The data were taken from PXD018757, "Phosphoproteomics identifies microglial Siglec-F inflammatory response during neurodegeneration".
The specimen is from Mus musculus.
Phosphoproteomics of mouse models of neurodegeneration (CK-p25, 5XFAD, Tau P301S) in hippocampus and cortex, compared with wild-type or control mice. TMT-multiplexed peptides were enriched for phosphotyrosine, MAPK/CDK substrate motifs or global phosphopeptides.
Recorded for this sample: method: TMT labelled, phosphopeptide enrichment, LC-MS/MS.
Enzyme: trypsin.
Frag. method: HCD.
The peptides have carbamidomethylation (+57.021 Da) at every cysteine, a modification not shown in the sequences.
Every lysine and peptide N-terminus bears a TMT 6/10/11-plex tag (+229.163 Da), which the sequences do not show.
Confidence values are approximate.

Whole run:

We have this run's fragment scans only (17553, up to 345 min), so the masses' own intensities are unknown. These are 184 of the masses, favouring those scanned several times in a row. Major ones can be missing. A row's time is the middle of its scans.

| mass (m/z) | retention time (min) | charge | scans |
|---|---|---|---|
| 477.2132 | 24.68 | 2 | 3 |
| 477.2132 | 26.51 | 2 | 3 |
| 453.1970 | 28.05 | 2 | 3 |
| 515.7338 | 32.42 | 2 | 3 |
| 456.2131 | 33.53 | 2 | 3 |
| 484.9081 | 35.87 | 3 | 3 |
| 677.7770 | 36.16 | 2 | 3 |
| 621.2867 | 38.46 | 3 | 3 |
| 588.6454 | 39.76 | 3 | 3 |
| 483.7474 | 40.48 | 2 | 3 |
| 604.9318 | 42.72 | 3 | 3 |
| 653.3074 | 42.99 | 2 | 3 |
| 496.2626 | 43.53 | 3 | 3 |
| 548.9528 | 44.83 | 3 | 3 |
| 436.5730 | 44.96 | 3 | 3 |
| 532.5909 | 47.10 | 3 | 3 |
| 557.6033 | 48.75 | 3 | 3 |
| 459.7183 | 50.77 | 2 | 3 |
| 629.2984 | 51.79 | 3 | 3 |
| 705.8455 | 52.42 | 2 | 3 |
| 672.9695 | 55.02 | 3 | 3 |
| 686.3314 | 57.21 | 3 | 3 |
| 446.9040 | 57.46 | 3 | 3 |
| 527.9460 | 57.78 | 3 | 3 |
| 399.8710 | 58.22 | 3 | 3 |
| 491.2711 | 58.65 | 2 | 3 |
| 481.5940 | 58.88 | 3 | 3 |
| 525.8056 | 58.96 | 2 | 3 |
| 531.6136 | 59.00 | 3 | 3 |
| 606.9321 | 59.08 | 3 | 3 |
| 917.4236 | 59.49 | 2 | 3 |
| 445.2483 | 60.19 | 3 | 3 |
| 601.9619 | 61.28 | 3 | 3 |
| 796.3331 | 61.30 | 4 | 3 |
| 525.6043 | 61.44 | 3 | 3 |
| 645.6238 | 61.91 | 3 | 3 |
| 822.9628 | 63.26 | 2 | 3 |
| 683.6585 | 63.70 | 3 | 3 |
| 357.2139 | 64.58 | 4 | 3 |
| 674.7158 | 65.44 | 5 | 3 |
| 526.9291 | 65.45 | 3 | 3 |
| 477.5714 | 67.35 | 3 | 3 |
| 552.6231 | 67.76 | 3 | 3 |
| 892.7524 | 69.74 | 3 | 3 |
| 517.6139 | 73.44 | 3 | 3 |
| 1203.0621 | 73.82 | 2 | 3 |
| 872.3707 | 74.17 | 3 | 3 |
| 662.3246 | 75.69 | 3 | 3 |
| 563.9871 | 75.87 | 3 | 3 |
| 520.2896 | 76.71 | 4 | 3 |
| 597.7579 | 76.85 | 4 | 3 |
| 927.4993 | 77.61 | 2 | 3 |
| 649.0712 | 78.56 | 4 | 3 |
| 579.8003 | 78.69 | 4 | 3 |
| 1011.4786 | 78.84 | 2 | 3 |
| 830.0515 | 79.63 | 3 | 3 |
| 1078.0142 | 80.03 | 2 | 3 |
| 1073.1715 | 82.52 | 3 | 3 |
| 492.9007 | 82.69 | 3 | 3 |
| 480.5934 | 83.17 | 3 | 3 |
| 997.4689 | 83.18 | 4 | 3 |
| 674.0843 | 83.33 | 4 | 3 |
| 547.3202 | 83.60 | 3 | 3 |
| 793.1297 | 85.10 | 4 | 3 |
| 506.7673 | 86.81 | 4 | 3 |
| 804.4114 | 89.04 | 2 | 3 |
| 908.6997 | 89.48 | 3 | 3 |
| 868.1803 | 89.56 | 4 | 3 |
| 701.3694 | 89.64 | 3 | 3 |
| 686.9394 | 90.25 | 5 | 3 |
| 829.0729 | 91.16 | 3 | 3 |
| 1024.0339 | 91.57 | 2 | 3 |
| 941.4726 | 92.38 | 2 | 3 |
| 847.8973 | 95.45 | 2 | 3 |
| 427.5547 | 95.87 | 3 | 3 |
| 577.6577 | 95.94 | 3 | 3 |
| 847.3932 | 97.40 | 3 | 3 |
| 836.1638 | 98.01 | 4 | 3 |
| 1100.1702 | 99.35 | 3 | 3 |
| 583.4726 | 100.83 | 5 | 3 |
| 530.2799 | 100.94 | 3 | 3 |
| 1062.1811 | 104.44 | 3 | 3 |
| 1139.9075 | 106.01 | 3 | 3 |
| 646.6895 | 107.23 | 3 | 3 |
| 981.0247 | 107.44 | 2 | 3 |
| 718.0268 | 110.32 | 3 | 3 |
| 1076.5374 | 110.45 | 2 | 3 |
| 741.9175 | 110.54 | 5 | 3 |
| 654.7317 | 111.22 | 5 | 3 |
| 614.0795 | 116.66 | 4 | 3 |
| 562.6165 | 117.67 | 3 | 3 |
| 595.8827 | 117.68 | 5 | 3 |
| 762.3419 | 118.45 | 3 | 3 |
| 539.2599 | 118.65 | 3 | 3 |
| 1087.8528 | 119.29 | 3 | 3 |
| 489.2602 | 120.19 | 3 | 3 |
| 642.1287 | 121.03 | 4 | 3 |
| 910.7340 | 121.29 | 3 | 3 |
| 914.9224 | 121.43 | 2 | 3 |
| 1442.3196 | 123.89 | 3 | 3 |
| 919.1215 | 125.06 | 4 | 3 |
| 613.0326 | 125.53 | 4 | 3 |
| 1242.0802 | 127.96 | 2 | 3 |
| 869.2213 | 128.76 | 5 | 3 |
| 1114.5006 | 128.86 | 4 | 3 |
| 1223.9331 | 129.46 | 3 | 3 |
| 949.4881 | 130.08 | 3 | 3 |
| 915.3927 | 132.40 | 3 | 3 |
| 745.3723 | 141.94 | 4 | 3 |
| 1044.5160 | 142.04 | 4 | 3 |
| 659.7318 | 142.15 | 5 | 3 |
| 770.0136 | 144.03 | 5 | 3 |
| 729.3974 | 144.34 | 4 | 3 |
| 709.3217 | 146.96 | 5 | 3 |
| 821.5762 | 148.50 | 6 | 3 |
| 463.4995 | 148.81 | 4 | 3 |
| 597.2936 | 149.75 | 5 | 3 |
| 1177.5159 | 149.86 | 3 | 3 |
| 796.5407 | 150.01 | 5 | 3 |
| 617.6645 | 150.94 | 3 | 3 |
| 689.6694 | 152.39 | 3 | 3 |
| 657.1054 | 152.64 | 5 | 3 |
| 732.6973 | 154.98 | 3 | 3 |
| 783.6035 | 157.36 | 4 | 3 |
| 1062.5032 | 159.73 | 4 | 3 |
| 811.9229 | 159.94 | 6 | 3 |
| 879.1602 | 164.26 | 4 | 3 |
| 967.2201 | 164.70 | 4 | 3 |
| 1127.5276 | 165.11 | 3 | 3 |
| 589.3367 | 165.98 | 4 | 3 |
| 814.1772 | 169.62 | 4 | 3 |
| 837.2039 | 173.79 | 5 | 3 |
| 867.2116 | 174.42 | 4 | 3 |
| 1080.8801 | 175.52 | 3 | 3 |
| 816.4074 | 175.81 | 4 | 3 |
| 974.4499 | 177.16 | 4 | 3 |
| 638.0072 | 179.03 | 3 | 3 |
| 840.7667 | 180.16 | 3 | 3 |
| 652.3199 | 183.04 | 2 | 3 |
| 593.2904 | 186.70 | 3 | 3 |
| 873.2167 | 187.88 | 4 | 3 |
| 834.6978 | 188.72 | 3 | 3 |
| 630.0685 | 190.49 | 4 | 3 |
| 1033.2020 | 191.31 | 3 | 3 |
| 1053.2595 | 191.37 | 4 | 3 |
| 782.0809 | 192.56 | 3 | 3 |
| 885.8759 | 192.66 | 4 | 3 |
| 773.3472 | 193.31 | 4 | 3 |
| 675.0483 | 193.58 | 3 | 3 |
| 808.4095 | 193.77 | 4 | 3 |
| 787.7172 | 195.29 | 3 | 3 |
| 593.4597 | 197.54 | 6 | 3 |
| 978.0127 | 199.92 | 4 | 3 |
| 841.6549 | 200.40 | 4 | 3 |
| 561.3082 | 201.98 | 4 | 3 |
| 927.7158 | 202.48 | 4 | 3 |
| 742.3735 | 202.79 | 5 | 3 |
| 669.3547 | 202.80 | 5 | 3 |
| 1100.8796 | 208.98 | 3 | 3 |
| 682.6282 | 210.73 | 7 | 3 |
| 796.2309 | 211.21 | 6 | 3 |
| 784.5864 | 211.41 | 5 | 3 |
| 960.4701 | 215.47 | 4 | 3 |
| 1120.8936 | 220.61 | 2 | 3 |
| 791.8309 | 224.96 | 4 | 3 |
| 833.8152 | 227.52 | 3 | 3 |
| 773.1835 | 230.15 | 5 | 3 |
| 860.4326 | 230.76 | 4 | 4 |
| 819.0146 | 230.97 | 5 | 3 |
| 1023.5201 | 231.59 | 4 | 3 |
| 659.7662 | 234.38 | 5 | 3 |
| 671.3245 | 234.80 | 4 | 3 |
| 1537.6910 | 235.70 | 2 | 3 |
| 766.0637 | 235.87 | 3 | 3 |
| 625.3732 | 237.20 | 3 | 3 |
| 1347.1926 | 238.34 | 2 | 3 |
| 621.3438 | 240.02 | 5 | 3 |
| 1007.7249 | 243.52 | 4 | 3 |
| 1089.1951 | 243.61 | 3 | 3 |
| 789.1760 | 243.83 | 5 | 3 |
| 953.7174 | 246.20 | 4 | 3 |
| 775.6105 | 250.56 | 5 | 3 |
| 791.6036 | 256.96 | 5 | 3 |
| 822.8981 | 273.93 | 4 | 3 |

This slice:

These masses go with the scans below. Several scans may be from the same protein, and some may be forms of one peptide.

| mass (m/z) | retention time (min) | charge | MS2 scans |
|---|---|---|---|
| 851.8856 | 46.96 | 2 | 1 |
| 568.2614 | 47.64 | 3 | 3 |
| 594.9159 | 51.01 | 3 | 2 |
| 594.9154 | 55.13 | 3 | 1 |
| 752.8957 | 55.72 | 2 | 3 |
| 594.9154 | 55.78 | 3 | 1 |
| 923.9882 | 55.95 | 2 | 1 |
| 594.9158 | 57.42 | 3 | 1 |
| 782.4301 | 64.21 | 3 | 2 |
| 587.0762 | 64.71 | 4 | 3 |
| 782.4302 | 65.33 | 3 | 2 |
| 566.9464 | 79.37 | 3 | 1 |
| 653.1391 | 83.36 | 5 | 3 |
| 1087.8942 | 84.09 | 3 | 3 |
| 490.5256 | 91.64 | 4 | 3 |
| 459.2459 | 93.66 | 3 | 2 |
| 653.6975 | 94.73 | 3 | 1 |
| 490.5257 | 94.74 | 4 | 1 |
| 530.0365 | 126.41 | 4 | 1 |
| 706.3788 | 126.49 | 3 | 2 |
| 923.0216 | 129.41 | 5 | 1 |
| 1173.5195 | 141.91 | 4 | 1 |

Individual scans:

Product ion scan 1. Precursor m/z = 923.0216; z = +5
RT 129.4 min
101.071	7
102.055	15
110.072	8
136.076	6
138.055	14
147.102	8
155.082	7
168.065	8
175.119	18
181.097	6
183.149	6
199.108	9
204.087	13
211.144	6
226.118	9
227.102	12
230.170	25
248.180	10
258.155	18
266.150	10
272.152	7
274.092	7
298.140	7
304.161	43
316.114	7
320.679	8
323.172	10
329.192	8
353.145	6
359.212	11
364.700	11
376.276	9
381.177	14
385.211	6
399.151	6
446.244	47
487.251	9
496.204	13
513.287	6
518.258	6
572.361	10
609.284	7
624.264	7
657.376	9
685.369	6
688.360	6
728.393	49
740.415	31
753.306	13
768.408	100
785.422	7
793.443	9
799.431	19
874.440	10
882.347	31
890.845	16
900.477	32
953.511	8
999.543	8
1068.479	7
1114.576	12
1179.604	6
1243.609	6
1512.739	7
Assignment: ESPPQPPADDGAEEPGSETSDAKS[+79.9663]T[+79.9663]PTAEDVTAPLVDER - very weak / ESPPQPPADDGAEEPGS[+79.9663]ETSDAKST[+79.9663]PTAEDVTAPLVDER - very weak / ESPPQPPADDGAEEPGSETS[+79.9663]DAKST[+79.9663]PTAEDVTAPLVDER - very weak / ESPPQPPADDGAEEPGSET[+79.9663]SDAKST[+79.9663]PTAEDVTAPLVDER - very weak
Same sequence; the site is what is uncertain.
Source protein: Microtubule-associated protein tau (Mapt, P10637), if the peptide is right
Peaks accounted for, taking the likeliest candidate: 768.41: b5, 728.39: y6, 446.24: b2, 304.16: y2, 900.48: y8, 740.42: a5, 230.17: whole tag, 799.43: y7, 175.12: y1, 102.06: immonium E, 381.18: PPAD internal, 496.20: PPADD internal, 227.10: EP internal, 1114.58: y10, 359.21: b1, 364.70: y6^2, 266.15: PPA internal, 323.17: PPQ internal, 226.12: PQ internal, 199.11: PT internal, 999.54: y9, 101.07: immonium Q, 155.08: PG internal, 316.11: AED internal, 1512.74: y14, 181.10: PT-18 internal, 183.15: PL-28 internal, 1243.61: y11, 211.14: PL internal, 399.15: PADD internal, 518.26: y4

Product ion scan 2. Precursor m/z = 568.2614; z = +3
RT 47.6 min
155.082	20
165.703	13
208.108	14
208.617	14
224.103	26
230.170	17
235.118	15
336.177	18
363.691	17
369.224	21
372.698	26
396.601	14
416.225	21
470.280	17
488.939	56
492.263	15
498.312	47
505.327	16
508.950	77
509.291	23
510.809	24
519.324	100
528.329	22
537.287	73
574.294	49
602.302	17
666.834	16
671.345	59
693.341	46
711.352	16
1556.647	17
Assignment: SGYSSPGS[+79.9663]PGTPGSR - strong
Source protein: Microtubule-associated protein tau (Mapt, P10637)
Peaks accounted for: 537.29: b3, 671.35: y7, 574.29: y6, 693.34: b5-18, 509.29: a3, 416.23: y4, 336.18: y7^2, 230.17: whole tag, 711.35: b5, 208.62: y4^2

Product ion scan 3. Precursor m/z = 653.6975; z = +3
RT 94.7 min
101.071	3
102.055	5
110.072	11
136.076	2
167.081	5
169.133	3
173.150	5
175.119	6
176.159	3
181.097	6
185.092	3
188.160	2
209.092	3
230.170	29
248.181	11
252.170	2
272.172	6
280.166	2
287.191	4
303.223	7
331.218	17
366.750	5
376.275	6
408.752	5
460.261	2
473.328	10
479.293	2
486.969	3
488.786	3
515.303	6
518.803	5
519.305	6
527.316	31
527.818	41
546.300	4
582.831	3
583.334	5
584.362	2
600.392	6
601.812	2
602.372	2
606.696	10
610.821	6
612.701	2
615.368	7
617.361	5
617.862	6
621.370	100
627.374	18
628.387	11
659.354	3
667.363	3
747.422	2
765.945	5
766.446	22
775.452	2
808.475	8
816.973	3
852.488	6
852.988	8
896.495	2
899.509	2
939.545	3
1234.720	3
Assignment: TPSLPT[+79.9663]PPTREPK - very strong
Source protein: Microtubule-associated protein tau (Mapt, P10637)
Peaks accounted for: 527.32: y7^2, 230.17: whole tag, 331.22: b1, 628.39: b4, 473.33: y2, 808.48: b6-98, 303.22: a1, 617.86: y9-98^2+i, 376.28: y1, 519.31: y7-17^2+i, 600.39: a4, 515.30: b3, 518.80: y7-17^2, 102.06: immonium E, 617.36: y9-98^2, 765.95: y12-98^2, 939.55: y6-17, 602.37: y3, 584.36: y3-18

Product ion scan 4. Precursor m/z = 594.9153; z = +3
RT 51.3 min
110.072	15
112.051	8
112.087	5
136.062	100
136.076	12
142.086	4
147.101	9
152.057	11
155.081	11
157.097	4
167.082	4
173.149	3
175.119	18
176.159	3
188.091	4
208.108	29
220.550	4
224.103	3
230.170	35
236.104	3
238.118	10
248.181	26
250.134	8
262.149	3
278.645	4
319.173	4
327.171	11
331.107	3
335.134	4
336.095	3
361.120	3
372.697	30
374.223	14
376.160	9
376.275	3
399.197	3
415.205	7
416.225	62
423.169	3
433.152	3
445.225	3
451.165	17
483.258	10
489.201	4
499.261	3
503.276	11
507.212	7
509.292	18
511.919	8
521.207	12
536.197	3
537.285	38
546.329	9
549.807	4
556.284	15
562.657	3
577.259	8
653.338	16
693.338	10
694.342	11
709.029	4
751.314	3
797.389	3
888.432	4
Against scan 2, this peptide measures about 79.96 Da heavier. Shared peaks include scan 2's b3 and y4. Moved by the same mass, divided by the ion's charge: scan 2's y7 to 751.31, y7^2 to 376.16.
Assignment: SGYSS[+79.9663]PGSPGT[+79.9663]PGSR - moderate / SGYS[+79.9663]SPGSPGT[+79.9663]PGSR - very weak / SGYSSPGS[+79.9663]PGT[+79.9663]PGSR - very weak
Same sequence; the site is what is uncertain.
Source protein: Microtubule-associated protein tau (Mapt, P10637)
Peaks accounted for, taking the likeliest candidate: 416.23: y4, 537.29: b3, 230.17: whole tag, 175.12: y1, 509.29: a3, 653.34: y7-98, 556.28: y6-98, 374.22: b2, 136.08: immonium Y, 327.17: y7-98^2, 693.34: b5-98, 376.16: y7^2, 250.13: y5-98^2, 112.09: immonium R-17, 319.17: y3, 278.65: y6-98^2, 336.10: PGT[+79.9663] internal, 797.39: y9-98, 499.26: y5-98, 262.15: y2, 399.20: y4-17, 751.31: y7

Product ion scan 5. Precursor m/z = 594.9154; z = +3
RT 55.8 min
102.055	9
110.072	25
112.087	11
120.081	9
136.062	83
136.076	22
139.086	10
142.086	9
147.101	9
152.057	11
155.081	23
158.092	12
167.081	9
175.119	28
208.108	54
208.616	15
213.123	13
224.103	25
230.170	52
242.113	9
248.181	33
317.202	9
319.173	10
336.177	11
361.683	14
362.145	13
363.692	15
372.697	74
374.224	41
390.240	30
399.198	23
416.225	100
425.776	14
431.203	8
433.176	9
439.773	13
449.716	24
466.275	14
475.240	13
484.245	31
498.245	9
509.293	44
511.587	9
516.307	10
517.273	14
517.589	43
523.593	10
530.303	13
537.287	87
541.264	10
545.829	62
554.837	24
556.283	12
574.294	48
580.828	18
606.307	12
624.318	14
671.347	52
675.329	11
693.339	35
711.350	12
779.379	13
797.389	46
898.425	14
Compared with scan 2, this peptide measures about 79.96 Da heavier. The peaks in common include scan 2's b3, y4, y4^2, y6, y7 and y7^2.
Assignment: SGYSS[+79.9663]PGS[+79.9663]PGTPGSR - very strong
Source protein: Microtubule-associated protein tau (Mapt, P10637)
Peaks accounted for: 416.23: y4, 537.29: b3, 230.17: whole tag, 671.35: y7, 574.29: y6, 797.39: y9-98, 509.29: a3, 374.22: b2, 693.34: b5-98, 175.12: y1, 224.10: PGS-18 internal, 155.08: PG internal, 399.20: y4-17, 136.08: immonium Y, 208.62: y4^2, 624.32: b4, 517.27: y5, 158.09: y1-17, 606.31: b4-18, 556.28: y6-18, 112.09: immonium R-17, 336.18: y7^2, 319.17: y3, 317.20: b1, 242.11: PGS internal

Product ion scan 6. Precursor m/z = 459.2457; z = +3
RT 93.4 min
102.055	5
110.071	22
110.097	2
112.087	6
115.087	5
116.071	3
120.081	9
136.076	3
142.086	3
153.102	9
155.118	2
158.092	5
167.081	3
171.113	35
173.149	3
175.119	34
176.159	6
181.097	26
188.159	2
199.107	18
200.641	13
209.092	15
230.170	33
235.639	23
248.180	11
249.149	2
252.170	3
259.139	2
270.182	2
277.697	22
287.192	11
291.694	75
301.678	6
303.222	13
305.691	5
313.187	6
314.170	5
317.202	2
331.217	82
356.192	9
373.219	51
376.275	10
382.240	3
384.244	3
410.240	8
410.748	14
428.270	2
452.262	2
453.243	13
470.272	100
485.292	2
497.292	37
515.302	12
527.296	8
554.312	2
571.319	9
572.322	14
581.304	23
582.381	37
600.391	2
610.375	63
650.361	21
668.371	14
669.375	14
Assignment: TPS[+79.9663]LPTPPTR - very strong
Source protein: Microtubule-associated protein tau (Mapt, P10637)
Peaks accounted for: 470.27: y4, 331.22: b1, 610.38: b4-98, 373.22: y3, 497.29: b3-98, 171.11: PT-28 internal, 175.12: y1, 230.17: whole tag, 181.10: PT-18 internal, 235.64: y4^2, 650.36: y6-18, 199.11: PT internal, 668.37: y6, 453.24: precursor-18^3, 303.22: a1, 571.32: y5, 356.19: y3-17, 112.09: immonium R-17, 158.09: y1-17, 428.27: b2, 452.26: y4-18, 259.14: y2-17

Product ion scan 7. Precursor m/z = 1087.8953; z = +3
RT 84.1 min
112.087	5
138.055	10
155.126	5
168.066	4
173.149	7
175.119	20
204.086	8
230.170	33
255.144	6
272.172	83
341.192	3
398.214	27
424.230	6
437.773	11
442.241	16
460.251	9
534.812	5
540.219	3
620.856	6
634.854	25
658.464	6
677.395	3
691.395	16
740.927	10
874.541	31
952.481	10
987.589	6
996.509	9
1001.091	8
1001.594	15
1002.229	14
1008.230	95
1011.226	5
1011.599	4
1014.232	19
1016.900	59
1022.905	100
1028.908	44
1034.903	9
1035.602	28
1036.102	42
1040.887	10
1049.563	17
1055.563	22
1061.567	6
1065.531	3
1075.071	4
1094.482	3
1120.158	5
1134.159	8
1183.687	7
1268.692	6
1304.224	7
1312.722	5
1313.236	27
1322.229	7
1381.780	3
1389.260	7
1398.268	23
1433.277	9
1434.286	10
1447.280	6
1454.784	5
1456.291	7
Assignment: AKTDHGAEIVYKS[+79.9663]PVVSGDTS[+79.9663]PR - strong
Source protein: Microtubule-associated protein tau (Mapt, P10637)
Peaks accounted for: 272.17: y2, 1036.10: b13-98^2+i, 230.17: whole tag, 874.54: b4, 1035.60: b13-98^2, 634.85: b8^2, 175.12: y1, 442.24: y4-98, 691.40: b9^2, 1001.59: b12^2+i, 437.77: b4^2, 740.93: b10^2, 996.51: y10-98, 1001.09: b12^2, 1304.22: b18^2, 255.14: y2-17, 1268.69: b8, 658.46: b2, 1312.72: b19-98^2, 534.81: b6^2, 112.09: immonium R-17, 1011.60: b5, 1094.48: y10, 1381.78: b9, 540.22: y4, 341.19: y3-98

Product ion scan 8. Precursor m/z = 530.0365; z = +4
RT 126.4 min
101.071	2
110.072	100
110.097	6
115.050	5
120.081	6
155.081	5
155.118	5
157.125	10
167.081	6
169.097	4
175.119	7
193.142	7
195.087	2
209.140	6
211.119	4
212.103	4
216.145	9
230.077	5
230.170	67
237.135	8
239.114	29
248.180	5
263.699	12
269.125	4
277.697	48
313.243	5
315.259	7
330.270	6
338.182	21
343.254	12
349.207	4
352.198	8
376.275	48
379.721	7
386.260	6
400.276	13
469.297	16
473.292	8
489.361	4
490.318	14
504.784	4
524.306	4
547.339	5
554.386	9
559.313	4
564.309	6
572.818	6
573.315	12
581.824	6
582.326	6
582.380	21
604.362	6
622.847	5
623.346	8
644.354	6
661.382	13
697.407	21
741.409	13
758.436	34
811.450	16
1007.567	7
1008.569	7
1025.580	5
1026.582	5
Assignment: IGS[+79.9663]LDNITHVPGGGNK - very strong
Source protein: Microtubule-associated protein tau (Mapt, P10637)
Peaks accounted for: 110.07: immonium H, 230.17: whole tag, 376.28: y1, 758.44: y6, 239.11: TH internal, 582.38: b4-98, 697.41: b5-98, 338.18: THV internal, 811.45: b6-98, 469.30: b3-98, 490.32: y2, 741.41: y6-17, 400.28: b2, 661.38: y5, 343.25: b1, 237.14: HV internal, 473.29: y2-17, 352.20: ITH internal, 379.72: y6^2, 315.26: a1, 644.35: y5-17, 582.33: b9-98^2+i, 209.14: HV-28 internal, 604.36: y4, 581.82: b9-98^2, 230.08: DN internal, 1026.58: b8-98+i, 547.34: y3, 115.05: GG internal, 155.08: PG internal, 1025.58: b8-98, 211.12: TH-28 internal, 212.10: PGG internal, 269.13: PGGG internal

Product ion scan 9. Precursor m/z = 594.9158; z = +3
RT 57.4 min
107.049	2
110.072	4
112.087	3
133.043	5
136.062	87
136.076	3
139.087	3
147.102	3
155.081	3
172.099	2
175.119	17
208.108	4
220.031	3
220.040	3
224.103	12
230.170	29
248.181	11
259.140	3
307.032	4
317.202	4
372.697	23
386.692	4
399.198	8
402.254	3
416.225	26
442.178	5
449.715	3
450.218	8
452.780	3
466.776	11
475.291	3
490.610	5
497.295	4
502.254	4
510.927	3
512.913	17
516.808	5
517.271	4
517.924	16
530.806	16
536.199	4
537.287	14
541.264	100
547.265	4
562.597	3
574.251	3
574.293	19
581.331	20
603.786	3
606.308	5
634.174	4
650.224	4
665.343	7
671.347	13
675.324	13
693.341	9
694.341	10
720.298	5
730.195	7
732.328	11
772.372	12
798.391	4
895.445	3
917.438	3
The same precursor as scan 5, but 2 min later. The peaks in common include scan 5's b1, b3, y1, y4, y5, y6 and y7.
Assignment: SGYSS[+79.9663]PGS[+79.9663]PGTPGSR - moderate / SGYS[+79.9663]SPGS[+79.9663]PGTPGSR - very weak
Same sequence; the site is what is uncertain.
Source protein: Microtubule-associated protein tau (Mapt, P10637)
Peaks accounted for, taking the likeliest candidate: 230.17: whole tag, 416.23: y4, 574.29: y6, 175.12: y1, 537.29: b3, 671.35: y7, 693.34: b5-98, 399.20: y4-17, 606.31: b4-18, 517.27: y5, 317.20: b1, 112.09: immonium R-17, 136.08: immonium Y, 259.14: y5^2

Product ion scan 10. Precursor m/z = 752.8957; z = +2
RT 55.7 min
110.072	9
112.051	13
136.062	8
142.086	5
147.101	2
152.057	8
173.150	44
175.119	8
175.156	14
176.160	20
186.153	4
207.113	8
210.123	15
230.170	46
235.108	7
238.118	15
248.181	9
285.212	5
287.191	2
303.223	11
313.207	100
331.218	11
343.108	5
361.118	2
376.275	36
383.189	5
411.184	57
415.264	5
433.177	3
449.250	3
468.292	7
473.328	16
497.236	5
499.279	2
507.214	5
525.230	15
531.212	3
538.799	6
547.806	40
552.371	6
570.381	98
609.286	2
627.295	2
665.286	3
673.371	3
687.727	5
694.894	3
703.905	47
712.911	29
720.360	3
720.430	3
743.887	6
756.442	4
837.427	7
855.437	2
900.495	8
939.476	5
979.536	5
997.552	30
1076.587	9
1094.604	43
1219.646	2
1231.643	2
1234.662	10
Assignment: T[+79.9663]PPGSGEPPK - very strong
Source protein: Microtubule-associated protein tau (Mapt, P10637)
Peaks accounted for: 570.38: y3, 411.18: b1, 703.91: precursor-98^2, 230.17: whole tag, 1094.60: y9, 547.81: y9^2, 376.28: y1, 997.55: y8, 473.33: y2, 525.23: PPGSGE internal, 1076.59: y9-18, 900.50: y7, 837.43: b7-98, 552.37: y3-18, 538.80: y9-18^2, 743.89: precursor-18^2, 979.54: y8-18, 383.19: a1, 756.44: y5, 499.28: y8^2

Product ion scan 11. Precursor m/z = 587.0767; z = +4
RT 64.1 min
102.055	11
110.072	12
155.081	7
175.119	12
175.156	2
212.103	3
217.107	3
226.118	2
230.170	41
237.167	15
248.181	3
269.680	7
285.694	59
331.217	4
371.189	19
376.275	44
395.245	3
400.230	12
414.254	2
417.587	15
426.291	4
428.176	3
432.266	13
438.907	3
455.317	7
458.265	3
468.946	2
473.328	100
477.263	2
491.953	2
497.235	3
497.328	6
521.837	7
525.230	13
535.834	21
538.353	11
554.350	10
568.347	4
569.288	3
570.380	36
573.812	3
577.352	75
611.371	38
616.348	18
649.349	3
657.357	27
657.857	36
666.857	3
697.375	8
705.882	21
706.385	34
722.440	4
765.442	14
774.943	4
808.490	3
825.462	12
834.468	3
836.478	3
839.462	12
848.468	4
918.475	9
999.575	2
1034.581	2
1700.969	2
Relative to scan 10, this peptide measures about 840.50 Da heavier. Shared peaks include scan 10's y1, y2 and y3.
Assignment: TTPSPKT[+79.9663]PPGSGEPPK - very strong
Source protein: Microtubule-associated protein tau (Mapt, P10637)
Peaks accounted for: 473.33: y2, 577.35: b7-98^2, 285.69: y3^2, 376.28: y1, 230.17: whole tag, 570.38: y3, 535.83: b6^2, 616.35: b4, 237.17: y2^2, 432.27: b2, 525.23: PPGSGE internal, 839.46: b13-98^2, 825.46: y6-18, 102.06: immonium E, 155.08: PG internal, 455.32: y2-18, 331.22: b1, 774.94: b12-98^2, 428.18: PGSGE internal, 414.25: b2-18

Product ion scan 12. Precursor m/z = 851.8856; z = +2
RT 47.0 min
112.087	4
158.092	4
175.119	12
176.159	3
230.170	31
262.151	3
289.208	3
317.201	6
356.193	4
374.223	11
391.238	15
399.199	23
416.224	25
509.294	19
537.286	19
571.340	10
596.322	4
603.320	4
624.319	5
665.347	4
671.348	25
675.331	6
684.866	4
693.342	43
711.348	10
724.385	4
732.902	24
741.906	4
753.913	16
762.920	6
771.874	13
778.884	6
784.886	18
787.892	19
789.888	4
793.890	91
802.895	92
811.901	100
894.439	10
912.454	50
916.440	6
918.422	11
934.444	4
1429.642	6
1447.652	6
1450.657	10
The same neutral mass as scan 2, at another charge. A modification may sit on another residue here, which would move the fragments between the two sites. The peaks in common include that scan's b3, y4 and y7.
Assignment: SGYSS[+79.9663]PGSPGTPGSR - strong
Source protein: Microtubule-associated protein tau (Mapt, P10637)
Peaks accounted for: 802.90: precursor-98^2, 912.45: y10, 693.34: b5-98, 230.17: whole tag, 671.35: y7, 416.22: y4, 399.20: y4-17, 537.29: b3, 509.29: a3, 175.12: y1, 374.22: b2, 894.44: y10-18, 317.20: b1, 624.32: b4, 158.09: y1-17, 934.44: b8-98, 596.32: a4, 112.09: immonium R-17, 289.21: a1, 262.15: y2

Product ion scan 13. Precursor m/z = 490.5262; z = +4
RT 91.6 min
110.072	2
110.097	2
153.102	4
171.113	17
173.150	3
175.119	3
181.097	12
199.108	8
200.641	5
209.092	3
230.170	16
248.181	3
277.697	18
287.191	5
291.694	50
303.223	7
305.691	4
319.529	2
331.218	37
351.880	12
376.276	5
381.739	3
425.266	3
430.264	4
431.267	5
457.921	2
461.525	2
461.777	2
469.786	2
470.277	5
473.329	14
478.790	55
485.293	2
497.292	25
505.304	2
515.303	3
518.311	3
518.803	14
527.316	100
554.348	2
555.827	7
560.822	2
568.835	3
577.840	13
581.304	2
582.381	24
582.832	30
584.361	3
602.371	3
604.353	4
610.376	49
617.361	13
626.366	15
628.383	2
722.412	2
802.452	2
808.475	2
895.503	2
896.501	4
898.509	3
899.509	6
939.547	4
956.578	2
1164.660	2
The same neutral mass as scan 3, at another charge, but 3 min earlier. Recurring here: that scan's b1, b3, b4, y1, y2, y3 and y7^2.
Assignment: TPSLPT[+79.9663]PPTREPK - moderate / TPS[+79.9663]LPTPPTREPK - very weak
Same sequence; the site is what is uncertain.
Source protein: Microtubule-associated protein tau (Mapt, P10637)
Peaks accounted for, taking the likeliest candidate: 527.32: y7^2, 478.79: y6^2, 610.38: b4-18, 331.22: b1, 497.29: b3-18, 171.11: PT-28 internal, 230.17: whole tag, 518.80: y7-17^2, 473.33: y2, 617.36: y9-98^2, 181.10: PT-18 internal, 351.88: y7^3, 199.11: PT internal, 303.22: a1, 470.28: y6-17^2, 376.28: y1, 430.26: y5^2, 939.55: y6-17, 568.84: y8-98^2, 518.31: y7-18^2, 602.37: y3, 515.30: b3, 584.36: y3-18, 469.79: y6-18^2, 581.30: PPTRE internal, 628.38: b4, 319.53: y6^3, 956.58: y6, 808.48: b6-98

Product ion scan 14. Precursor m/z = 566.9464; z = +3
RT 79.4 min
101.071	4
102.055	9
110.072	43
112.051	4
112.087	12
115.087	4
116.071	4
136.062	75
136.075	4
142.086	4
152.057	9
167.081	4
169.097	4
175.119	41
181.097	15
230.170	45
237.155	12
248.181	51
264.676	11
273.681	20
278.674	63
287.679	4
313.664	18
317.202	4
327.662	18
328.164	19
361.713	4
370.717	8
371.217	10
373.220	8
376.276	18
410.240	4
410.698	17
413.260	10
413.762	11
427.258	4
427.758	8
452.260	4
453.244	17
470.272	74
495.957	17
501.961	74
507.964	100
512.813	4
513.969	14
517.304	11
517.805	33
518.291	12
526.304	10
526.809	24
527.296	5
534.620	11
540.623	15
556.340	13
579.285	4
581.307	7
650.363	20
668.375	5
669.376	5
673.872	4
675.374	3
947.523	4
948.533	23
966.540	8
Compared with scan 6, this peptide measures about 323.10 Da heavier. The peaks in common include scan 6's y1, y3 and y4.
Assignment: SRT[+79.9663]PSLPT[+79.9663]PPTR - strong / SRT[+79.9663]PS[+79.9663]LPTPPTR - very weak
Same sequence; the site is what is uncertain.
Source protein: Microtubule-associated protein tau (Mapt, P10637)
Peaks accounted for, taking the likeliest candidate: 470.27: y4, 278.67: b3-98^2, 230.17: whole tag, 175.12: y1, 650.36: y6-98, 327.66: b3^2, 453.24: y4-17, 410.70: b5-18^2, 556.34: b3-98, 237.16: b2^2, 112.09: immonium R-17, 373.22: y3, 370.72: b5-98^2, 947.52: y9-98, 452.26: y4-18, 317.20: b1, 427.26: b6-98^2

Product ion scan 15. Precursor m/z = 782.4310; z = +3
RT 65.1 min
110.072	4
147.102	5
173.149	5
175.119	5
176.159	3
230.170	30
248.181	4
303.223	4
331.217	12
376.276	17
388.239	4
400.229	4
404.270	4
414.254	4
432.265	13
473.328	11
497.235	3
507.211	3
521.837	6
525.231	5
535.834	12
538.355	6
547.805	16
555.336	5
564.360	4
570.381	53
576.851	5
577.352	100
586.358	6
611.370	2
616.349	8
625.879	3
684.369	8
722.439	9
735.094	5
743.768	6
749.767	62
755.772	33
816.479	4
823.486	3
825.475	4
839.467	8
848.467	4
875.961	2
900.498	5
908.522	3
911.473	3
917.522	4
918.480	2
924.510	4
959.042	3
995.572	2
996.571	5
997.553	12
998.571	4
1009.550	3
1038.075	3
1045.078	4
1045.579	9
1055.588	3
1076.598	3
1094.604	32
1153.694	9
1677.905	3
Same neutral mass as scan 11, at another charge. The peaks in common include scan 11's b1, b2, b4, b6^2, y1, y2 and y3.
Assignment: TTPSPKT[+79.9663]PPGSGEPPK - very strong
Source protein: Microtubule-associated protein tau (Mapt, P10637)
Peaks accounted for: 577.35: b7-98^2, 749.77: precursor-98^3, 570.38: y3, 1094.60: y9, 230.17: whole tag, 376.28: y1, 547.81: y9^2, 432.27: b2, 997.55: y8, 331.22: b1, 535.83: b6^2, 473.33: y2, 1153.69: b7-98, 839.47: b13-98^2, 616.35: b4, 525.23: PPGSGE internal, 900.50: y7, 404.27: a2, 816.48: y12-98^2, 414.25: b2-18, 303.22: a1, 625.88: b8-98^2, 908.52: y14-98^2, 959.04: y15-98^2, 1076.60: y9-18

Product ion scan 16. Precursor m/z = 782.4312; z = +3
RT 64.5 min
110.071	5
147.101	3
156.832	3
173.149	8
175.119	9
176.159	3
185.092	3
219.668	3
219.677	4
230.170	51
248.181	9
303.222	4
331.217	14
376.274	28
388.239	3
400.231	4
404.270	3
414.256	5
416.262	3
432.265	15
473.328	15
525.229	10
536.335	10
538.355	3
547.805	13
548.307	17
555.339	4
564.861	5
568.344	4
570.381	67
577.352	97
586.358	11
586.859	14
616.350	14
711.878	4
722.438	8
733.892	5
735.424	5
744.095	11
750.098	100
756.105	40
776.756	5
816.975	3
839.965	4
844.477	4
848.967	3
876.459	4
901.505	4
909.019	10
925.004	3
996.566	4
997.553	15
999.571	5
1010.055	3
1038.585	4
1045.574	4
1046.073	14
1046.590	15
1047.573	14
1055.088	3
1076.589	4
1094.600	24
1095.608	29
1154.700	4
Same precursor as scan 15. The peaks in common include that scan's b2, b4, y1, y2, y3, y8, y9 and y9^2.
Assignment: TTPSPKT[+79.9663]PPGSGEPPK - very strong
Source protein: Microtubule-associated protein tau (Mapt, P10637)
Peaks accounted for: 577.35: b7-98^2, 570.38: y3, 230.17: whole tag, 1095.61: y9+i, 376.27: y1, 1094.60: y9, 548.31: y9^2+i, 432.27: b2, 997.55: y8, 473.33: y2, 331.22: b1, 616.35: b4, 547.81: y9^2, 525.23: PPGSGE internal, 776.76: precursor-17^3, 414.26: b2-18, 1076.59: y9-18, 303.22: a1, 404.27: a2

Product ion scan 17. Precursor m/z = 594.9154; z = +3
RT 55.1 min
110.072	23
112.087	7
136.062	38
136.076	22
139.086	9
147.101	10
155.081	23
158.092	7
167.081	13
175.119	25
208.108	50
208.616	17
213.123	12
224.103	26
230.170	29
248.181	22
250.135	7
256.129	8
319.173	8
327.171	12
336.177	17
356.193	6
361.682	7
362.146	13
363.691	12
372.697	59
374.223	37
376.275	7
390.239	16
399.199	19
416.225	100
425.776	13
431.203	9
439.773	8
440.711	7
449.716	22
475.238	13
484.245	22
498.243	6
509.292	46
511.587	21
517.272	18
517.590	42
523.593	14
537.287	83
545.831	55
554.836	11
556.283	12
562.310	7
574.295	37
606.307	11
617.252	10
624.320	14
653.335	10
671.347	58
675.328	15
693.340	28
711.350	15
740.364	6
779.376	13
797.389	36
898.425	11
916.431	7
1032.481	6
The same precursor as scan 5. The peaks in common include scan 5's y1, y3, y4, y4^2, y5, y6, y7 and y7^2.
Assignment: SGYSS[+79.9663]PGS[+79.9663]PGTPGSR - very strong
Source protein: Microtubule-associated protein tau (Mapt, P10637)
Peaks accounted for: 416.23: y4, 537.29: b3, 671.35: y7, 509.29: a3, 374.22: b2, 574.30: y6, 797.39: y9-98, 230.17: whole tag, 693.34: b5-98, 175.12: y1, 155.08: PG internal, 136.08: immonium Y, 399.20: y4-17, 517.27: y5, 208.62: y4^2, 336.18: y7^2, 624.32: b4, 327.17: y7-18^2, 556.28: y6-18, 606.31: b4-18, 653.34: y7-18, 319.17: y3, 256.13: PGT internal, 112.09: immonium R-17, 250.14: y5-18^2, 158.09: y1-17, 740.36: y8-98

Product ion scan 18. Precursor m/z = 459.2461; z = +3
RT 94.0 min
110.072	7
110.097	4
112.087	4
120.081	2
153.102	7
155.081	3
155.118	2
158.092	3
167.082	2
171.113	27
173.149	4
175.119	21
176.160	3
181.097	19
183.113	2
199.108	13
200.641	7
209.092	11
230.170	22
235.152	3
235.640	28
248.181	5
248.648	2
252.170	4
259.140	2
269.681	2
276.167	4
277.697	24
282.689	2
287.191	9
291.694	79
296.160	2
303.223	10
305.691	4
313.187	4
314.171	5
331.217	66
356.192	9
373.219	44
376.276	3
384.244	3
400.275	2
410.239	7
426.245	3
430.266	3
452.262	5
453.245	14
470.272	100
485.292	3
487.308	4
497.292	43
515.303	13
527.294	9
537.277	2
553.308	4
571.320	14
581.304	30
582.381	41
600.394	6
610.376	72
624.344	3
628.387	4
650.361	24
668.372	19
The same precursor as scan 6. The peaks in common include scan 6's b1, y1, y3, y4, y4^2, y5 and y6.
Assignment: TPS[+79.9663]LPTPPTR - strong / TPSLPT[+79.9663]PPTR - very weak
Same sequence; the site is what is uncertain.
Source protein: Microtubule-associated protein tau (Mapt, P10637)
Peaks accounted for, taking the likeliest candidate: 470.27: y4, 610.38: b4-98, 331.22: b1, 373.22: y3, 497.29: b3-98, 235.64: y4^2, 171.11: PT-28 internal, 650.36: y6-18, 230.17: whole tag, 175.12: y1, 181.10: PT-18 internal, 668.37: y6, 453.25: precursor-18^3, 571.32: y5, 199.11: PT internal, 303.22: a1, 356.19: y3-17, 452.26: y4-18, 553.31: y5-18, 112.09: immonium R-17, 276.17: y2, 158.09: y1-17, 259.14: y2-17, 400.28: a2, 296.16: PTP internal

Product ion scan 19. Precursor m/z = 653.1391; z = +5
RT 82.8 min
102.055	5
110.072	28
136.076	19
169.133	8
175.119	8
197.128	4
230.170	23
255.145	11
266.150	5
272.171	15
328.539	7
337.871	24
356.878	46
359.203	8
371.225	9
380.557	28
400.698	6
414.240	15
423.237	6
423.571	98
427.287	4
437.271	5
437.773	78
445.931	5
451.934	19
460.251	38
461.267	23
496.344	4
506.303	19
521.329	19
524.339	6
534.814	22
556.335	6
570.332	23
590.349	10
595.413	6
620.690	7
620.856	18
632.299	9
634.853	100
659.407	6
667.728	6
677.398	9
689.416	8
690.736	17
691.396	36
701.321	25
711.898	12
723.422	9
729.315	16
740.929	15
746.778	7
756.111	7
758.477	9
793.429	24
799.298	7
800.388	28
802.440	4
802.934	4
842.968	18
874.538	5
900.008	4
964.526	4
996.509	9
The same neutral mass as scan 7, at another charge. A modification may sit on another residue here, which would move the fragments between the two sites. The peaks in common include that scan's b4, b4^2, b6^2, b8^2, b9^2, b10^2, y1 and y2.
Assignment: AKTDHGAEIVYKS[+79.9663]PVVS[+79.9663]GDTSPR - strong / AKTDHGAEIVY[+79.9663]KSPVVS[+79.9663]GDTSPR - very weak
Same sequence; the site is what is uncertain.
Source protein: Microtubule-associated protein tau (Mapt, P10637)
Peaks accounted for, taking the likeliest candidate: 634.85: b8^2, 423.57: b8^3, 437.77: b4^2, 356.88: b6^3, 460.25: y4, 691.40: b9^2, 110.07: immonium H, 380.56: b7^3, 800.39: y8-98, 701.32: y7-98, 337.87: b5^3, 461.27: b9^3, 230.17: whole tag, 570.33: b7^2, 534.81: b6^2, 521.33: YK internal, 136.08: immonium Y, 506.30: b5^2, 272.17: y2, 740.93: b10^2, 255.15: y2-17, 632.30: y6, 996.51: y10-98, 169.13: PV-28 internal, 175.12: y1, 359.20: y3, 799.30: y7, 667.73: b12^3, 400.70: y8-98^2, 874.54: b4, 102.06: immonium E, 197.13: PV internal

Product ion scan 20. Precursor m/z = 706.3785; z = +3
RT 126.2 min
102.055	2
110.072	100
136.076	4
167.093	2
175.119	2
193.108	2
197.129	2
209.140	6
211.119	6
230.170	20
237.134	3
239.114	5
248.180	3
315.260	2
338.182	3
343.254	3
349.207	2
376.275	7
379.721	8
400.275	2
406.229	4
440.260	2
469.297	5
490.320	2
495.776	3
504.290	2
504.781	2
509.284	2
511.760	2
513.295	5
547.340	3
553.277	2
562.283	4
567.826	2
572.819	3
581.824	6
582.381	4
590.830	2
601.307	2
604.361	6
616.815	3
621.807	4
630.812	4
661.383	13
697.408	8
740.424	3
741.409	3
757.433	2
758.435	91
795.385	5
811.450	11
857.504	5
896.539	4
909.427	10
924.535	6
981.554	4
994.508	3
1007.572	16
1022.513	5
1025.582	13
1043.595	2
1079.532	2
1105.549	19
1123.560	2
The same neutral mass as scan 8, in a different charge state and at about the same time. The peaks in common include scan 8's b2, y1, y2, y3, y4, y5, y6 and y6^2.
Assignment: IGS[+79.9663]LDNITHVPGGGNK - very strong
Source protein: Microtubule-associated protein tau (Mapt, P10637)
Peaks accounted for: 110.07: immonium H, 758.44: y6, 230.17: whole tag, 1105.55: b8-18, 661.38: y5, 1025.58: b8-98, 811.45: b6-98, 909.43: b6, 379.72: y6^2, 697.41: b5-98, 376.28: y1, 581.82: b9-98^2, 604.36: y4, 209.14: HV-28 internal, 924.54: b7-98, 211.12: TH-28 internal, 857.50: y7, 795.39: b5, 1022.51: b7, 469.30: b3-98, 239.11: TH internal, 630.81: b9^2, 621.81: b9-18^2, 582.38: b4-98, 237.13: HV internal, 343.25: b1, 741.41: y6-17, 547.34: y3, 338.18: THV internal, 490.32: y2, 197.13: VP internal, 400.28: b2, 1123.56: b8, 315.26: a1

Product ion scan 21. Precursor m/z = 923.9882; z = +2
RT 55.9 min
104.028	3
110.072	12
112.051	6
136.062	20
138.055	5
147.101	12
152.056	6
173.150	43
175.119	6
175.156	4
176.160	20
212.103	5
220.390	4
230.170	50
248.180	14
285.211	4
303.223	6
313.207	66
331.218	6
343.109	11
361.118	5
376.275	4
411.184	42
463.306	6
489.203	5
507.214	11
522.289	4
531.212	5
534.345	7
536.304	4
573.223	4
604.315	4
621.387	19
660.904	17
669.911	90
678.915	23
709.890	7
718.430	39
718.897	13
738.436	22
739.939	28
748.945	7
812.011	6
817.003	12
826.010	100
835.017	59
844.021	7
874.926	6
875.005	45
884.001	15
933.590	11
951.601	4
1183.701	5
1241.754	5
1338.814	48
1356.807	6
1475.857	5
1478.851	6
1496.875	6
Assignment: T[+79.9663]PPKS[+79.9663]PSASK - strong / T[+79.9663]PPKSPS[+79.9663]ASK - very weak
Same sequence; the site is what is uncertain.
Source protein: Microtubule-associated protein tau (Mapt, P10637)
Peaks accounted for, taking the likeliest candidate: 669.91: y9-98^2, 230.17: whole tag, 1338.81: y9-98, 875.01: precursor-98^2, 411.18: b1, 718.43: y5, 718.90: y9^2, 534.35: y3, 709.89: y9-18^2, 463.31: y2, 1241.75: y8-98, 376.28: y1

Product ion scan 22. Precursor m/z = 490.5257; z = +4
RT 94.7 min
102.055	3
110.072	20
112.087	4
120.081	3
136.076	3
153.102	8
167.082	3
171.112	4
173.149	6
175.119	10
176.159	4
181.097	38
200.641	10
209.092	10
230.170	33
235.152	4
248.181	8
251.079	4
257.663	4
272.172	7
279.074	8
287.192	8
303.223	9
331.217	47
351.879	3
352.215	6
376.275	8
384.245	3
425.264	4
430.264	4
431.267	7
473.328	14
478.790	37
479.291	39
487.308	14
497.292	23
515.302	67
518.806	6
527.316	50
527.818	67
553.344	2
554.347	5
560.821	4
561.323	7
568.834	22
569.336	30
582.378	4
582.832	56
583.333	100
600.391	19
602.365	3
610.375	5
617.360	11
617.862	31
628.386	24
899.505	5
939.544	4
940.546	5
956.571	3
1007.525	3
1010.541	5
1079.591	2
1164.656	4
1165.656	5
Same neutral mass as scan 3, in a different charge state and at about the same time. Recurring here: scan 3's b1, b3, b4, y1, y2, y3 and y7^2.
Assignment: TPSLPT[+79.9663]PPTREPK - very strong
Source protein: Microtubule-associated protein tau (Mapt, P10637)
Peaks accounted for: 515.30: b3, 527.32: y7^2, 331.22: b1, 479.29: y6^2+i, 478.79: y6^2, 230.17: whole tag, 569.34: y8-98^2+i, 628.39: b4, 497.29: b3-18, 568.83: y8-98^2, 600.39: a4, 487.31: a3, 473.33: y2, 617.36: y9-98^2, 303.22: a1, 376.28: y1, 518.81: y7-17^2, 610.38: b4-18, 940.55: y6-17+i, 112.09: immonium R-17, 939.54: y6-17, 430.26: y5^2, 102.06: immonium E, 351.88: y7^3, 956.57: y6, 602.37: y3

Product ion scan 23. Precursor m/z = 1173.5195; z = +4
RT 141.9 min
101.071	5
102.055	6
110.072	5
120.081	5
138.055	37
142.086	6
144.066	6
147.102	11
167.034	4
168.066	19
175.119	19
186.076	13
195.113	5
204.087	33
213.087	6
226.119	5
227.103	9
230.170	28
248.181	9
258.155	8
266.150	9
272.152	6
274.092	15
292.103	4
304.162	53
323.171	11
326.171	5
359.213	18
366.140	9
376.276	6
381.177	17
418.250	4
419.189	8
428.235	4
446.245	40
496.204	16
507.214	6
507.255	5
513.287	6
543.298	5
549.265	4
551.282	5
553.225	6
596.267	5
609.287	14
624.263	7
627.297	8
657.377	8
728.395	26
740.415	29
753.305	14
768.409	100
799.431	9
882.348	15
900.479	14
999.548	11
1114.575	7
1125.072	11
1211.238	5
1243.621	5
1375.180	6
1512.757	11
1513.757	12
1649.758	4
Assignment: ESPPQPPADDGAEEPGS[+79.9663]ETSDAKS[+79.9663]T[+79.9663]PTAEDVTAPLVDER - very weak / ESPPQPPADDGAEEPGSETS[+79.9663]DAKS[+79.9663]T[+79.9663]PTAEDVTAPLVDER - very weak / ESPPQPPADDGAEEPGS[+79.9663]ETS[+79.9663]DAKST[+79.9663]PTAEDVTAPLVDER - very weak / ESPPQPPADDGAEEPGSET[+79.9663]SDAKS[+79.9663]T[+79.9663]PTAEDVTAPLVDER - very weak
Same sequence; the site is what is uncertain.
Source protein: Microtubule-associated protein tau (Mapt, P10637), if the peptide is right
Peaks accounted for, taking the likeliest candidate: 768.41: b5, 304.16: y2, 446.25: b2, 740.42: a5, 230.17: whole tag, 728.40: y6, 175.12: y1, 359.21: b1, 381.18: PPAD internal, 496.20: PPADD internal, 900.48: y8, 1513.76: y14+i, 1512.76: y14, 999.55: y9, 323.17: PPQ internal, 799.43: y7, 266.15: PPA internal, 227.10: EP internal, 419.19: y3, 1114.58: y10, 553.23: PPADDG internal, 102.06: immonium E, 1243.62: y11, 543.30: b3, 226.12: PQ internal, 195.11: PP internal, 101.07: immonium Q, 428.24: b2-18, 418.25: a2, 1649.76: b14

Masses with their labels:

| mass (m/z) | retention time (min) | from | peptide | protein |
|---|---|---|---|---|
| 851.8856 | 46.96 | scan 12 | SGYSS[+79.9663]PGSPGTPGSR | Mapt |
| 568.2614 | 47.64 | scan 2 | SGYSSPGS[+79.9663]PGTPGSR | Mapt |
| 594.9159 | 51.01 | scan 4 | SGYSS[+79.9663]PGSPGT[+79.9663]PGSR (site uncertain) | Mapt |
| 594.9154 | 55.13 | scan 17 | SGYSS[+79.9663]PGS[+79.9663]PGTPGSR | Mapt |
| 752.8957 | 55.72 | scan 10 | T[+79.9663]PPGSGEPPK | Mapt |
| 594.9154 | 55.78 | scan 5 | SGYSS[+79.9663]PGS[+79.9663]PGTPGSR | Mapt |
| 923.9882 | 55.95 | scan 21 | T[+79.9663]PPKS[+79.9663]PSASK (site uncertain) | Mapt |
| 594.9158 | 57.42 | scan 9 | SGYSS[+79.9663]PGS[+79.9663]PGTPGSR (site uncertain) | Mapt |
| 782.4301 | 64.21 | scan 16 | TTPSPKT[+79.9663]PPGSGEPPK | Mapt |
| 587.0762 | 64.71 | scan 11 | TTPSPKT[+79.9663]PPGSGEPPK | Mapt |
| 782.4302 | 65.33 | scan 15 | TTPSPKT[+79.9663]PPGSGEPPK | Mapt |
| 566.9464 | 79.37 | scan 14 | SRT[+79.9663]PSLPT[+79.9663]PPTR (site uncertain) | Mapt |
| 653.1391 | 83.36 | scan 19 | AKTDHGAEIVYKS[+79.9663]PVVS[+79.9663]GDTSPR (site uncertain) | Mapt |
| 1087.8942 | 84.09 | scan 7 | AKTDHGAEIVYKS[+79.9663]PVVSGDTS[+79.9663]PR | Mapt |
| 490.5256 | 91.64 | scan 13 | TPSLPT[+79.9663]PPTREPK (site uncertain) | Mapt |
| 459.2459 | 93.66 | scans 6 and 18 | TPS[+79.9663]LPTPPTR | Mapt |
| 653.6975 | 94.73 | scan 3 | TPSLPT[+79.9663]PPTREPK | Mapt |
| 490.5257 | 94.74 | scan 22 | TPSLPT[+79.9663]PPTREPK | Mapt |
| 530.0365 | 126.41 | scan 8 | IGS[+79.9663]LDNITHVPGGGNK | Mapt |
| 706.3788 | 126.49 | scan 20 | IGS[+79.9663]LDNITHVPGGGNK | Mapt |
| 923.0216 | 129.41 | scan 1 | ESPPQPPADDGAEEPGSETSDAKS[+79.9663]T[+79.9663]PTAEDVTAPLVDER (only a guess) | Mapt, if the peptide is right |
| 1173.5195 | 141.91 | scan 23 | ESPPQPPADDGAEEPGS[+79.9663]ETSDAKS[+79.9663]T[+79.9663]PTAEDVTAPLVDER (only a guess) | Mapt, if the peptide is right |

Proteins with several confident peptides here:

- Scans 2, 3, 4, 5, 6, 7, 8, 9, 10, 11, 12, 13, 14, 15, 16, 17, 18, 19, 20, 21 and 22: 9 peptides of Microtubule-associated protein tau (Mapt, P10637). These scans cover residues 467-482, 487-516, 523-532, 646-661 and 676-698 of its 733 residues. Scans 1 and 23 may belong here too.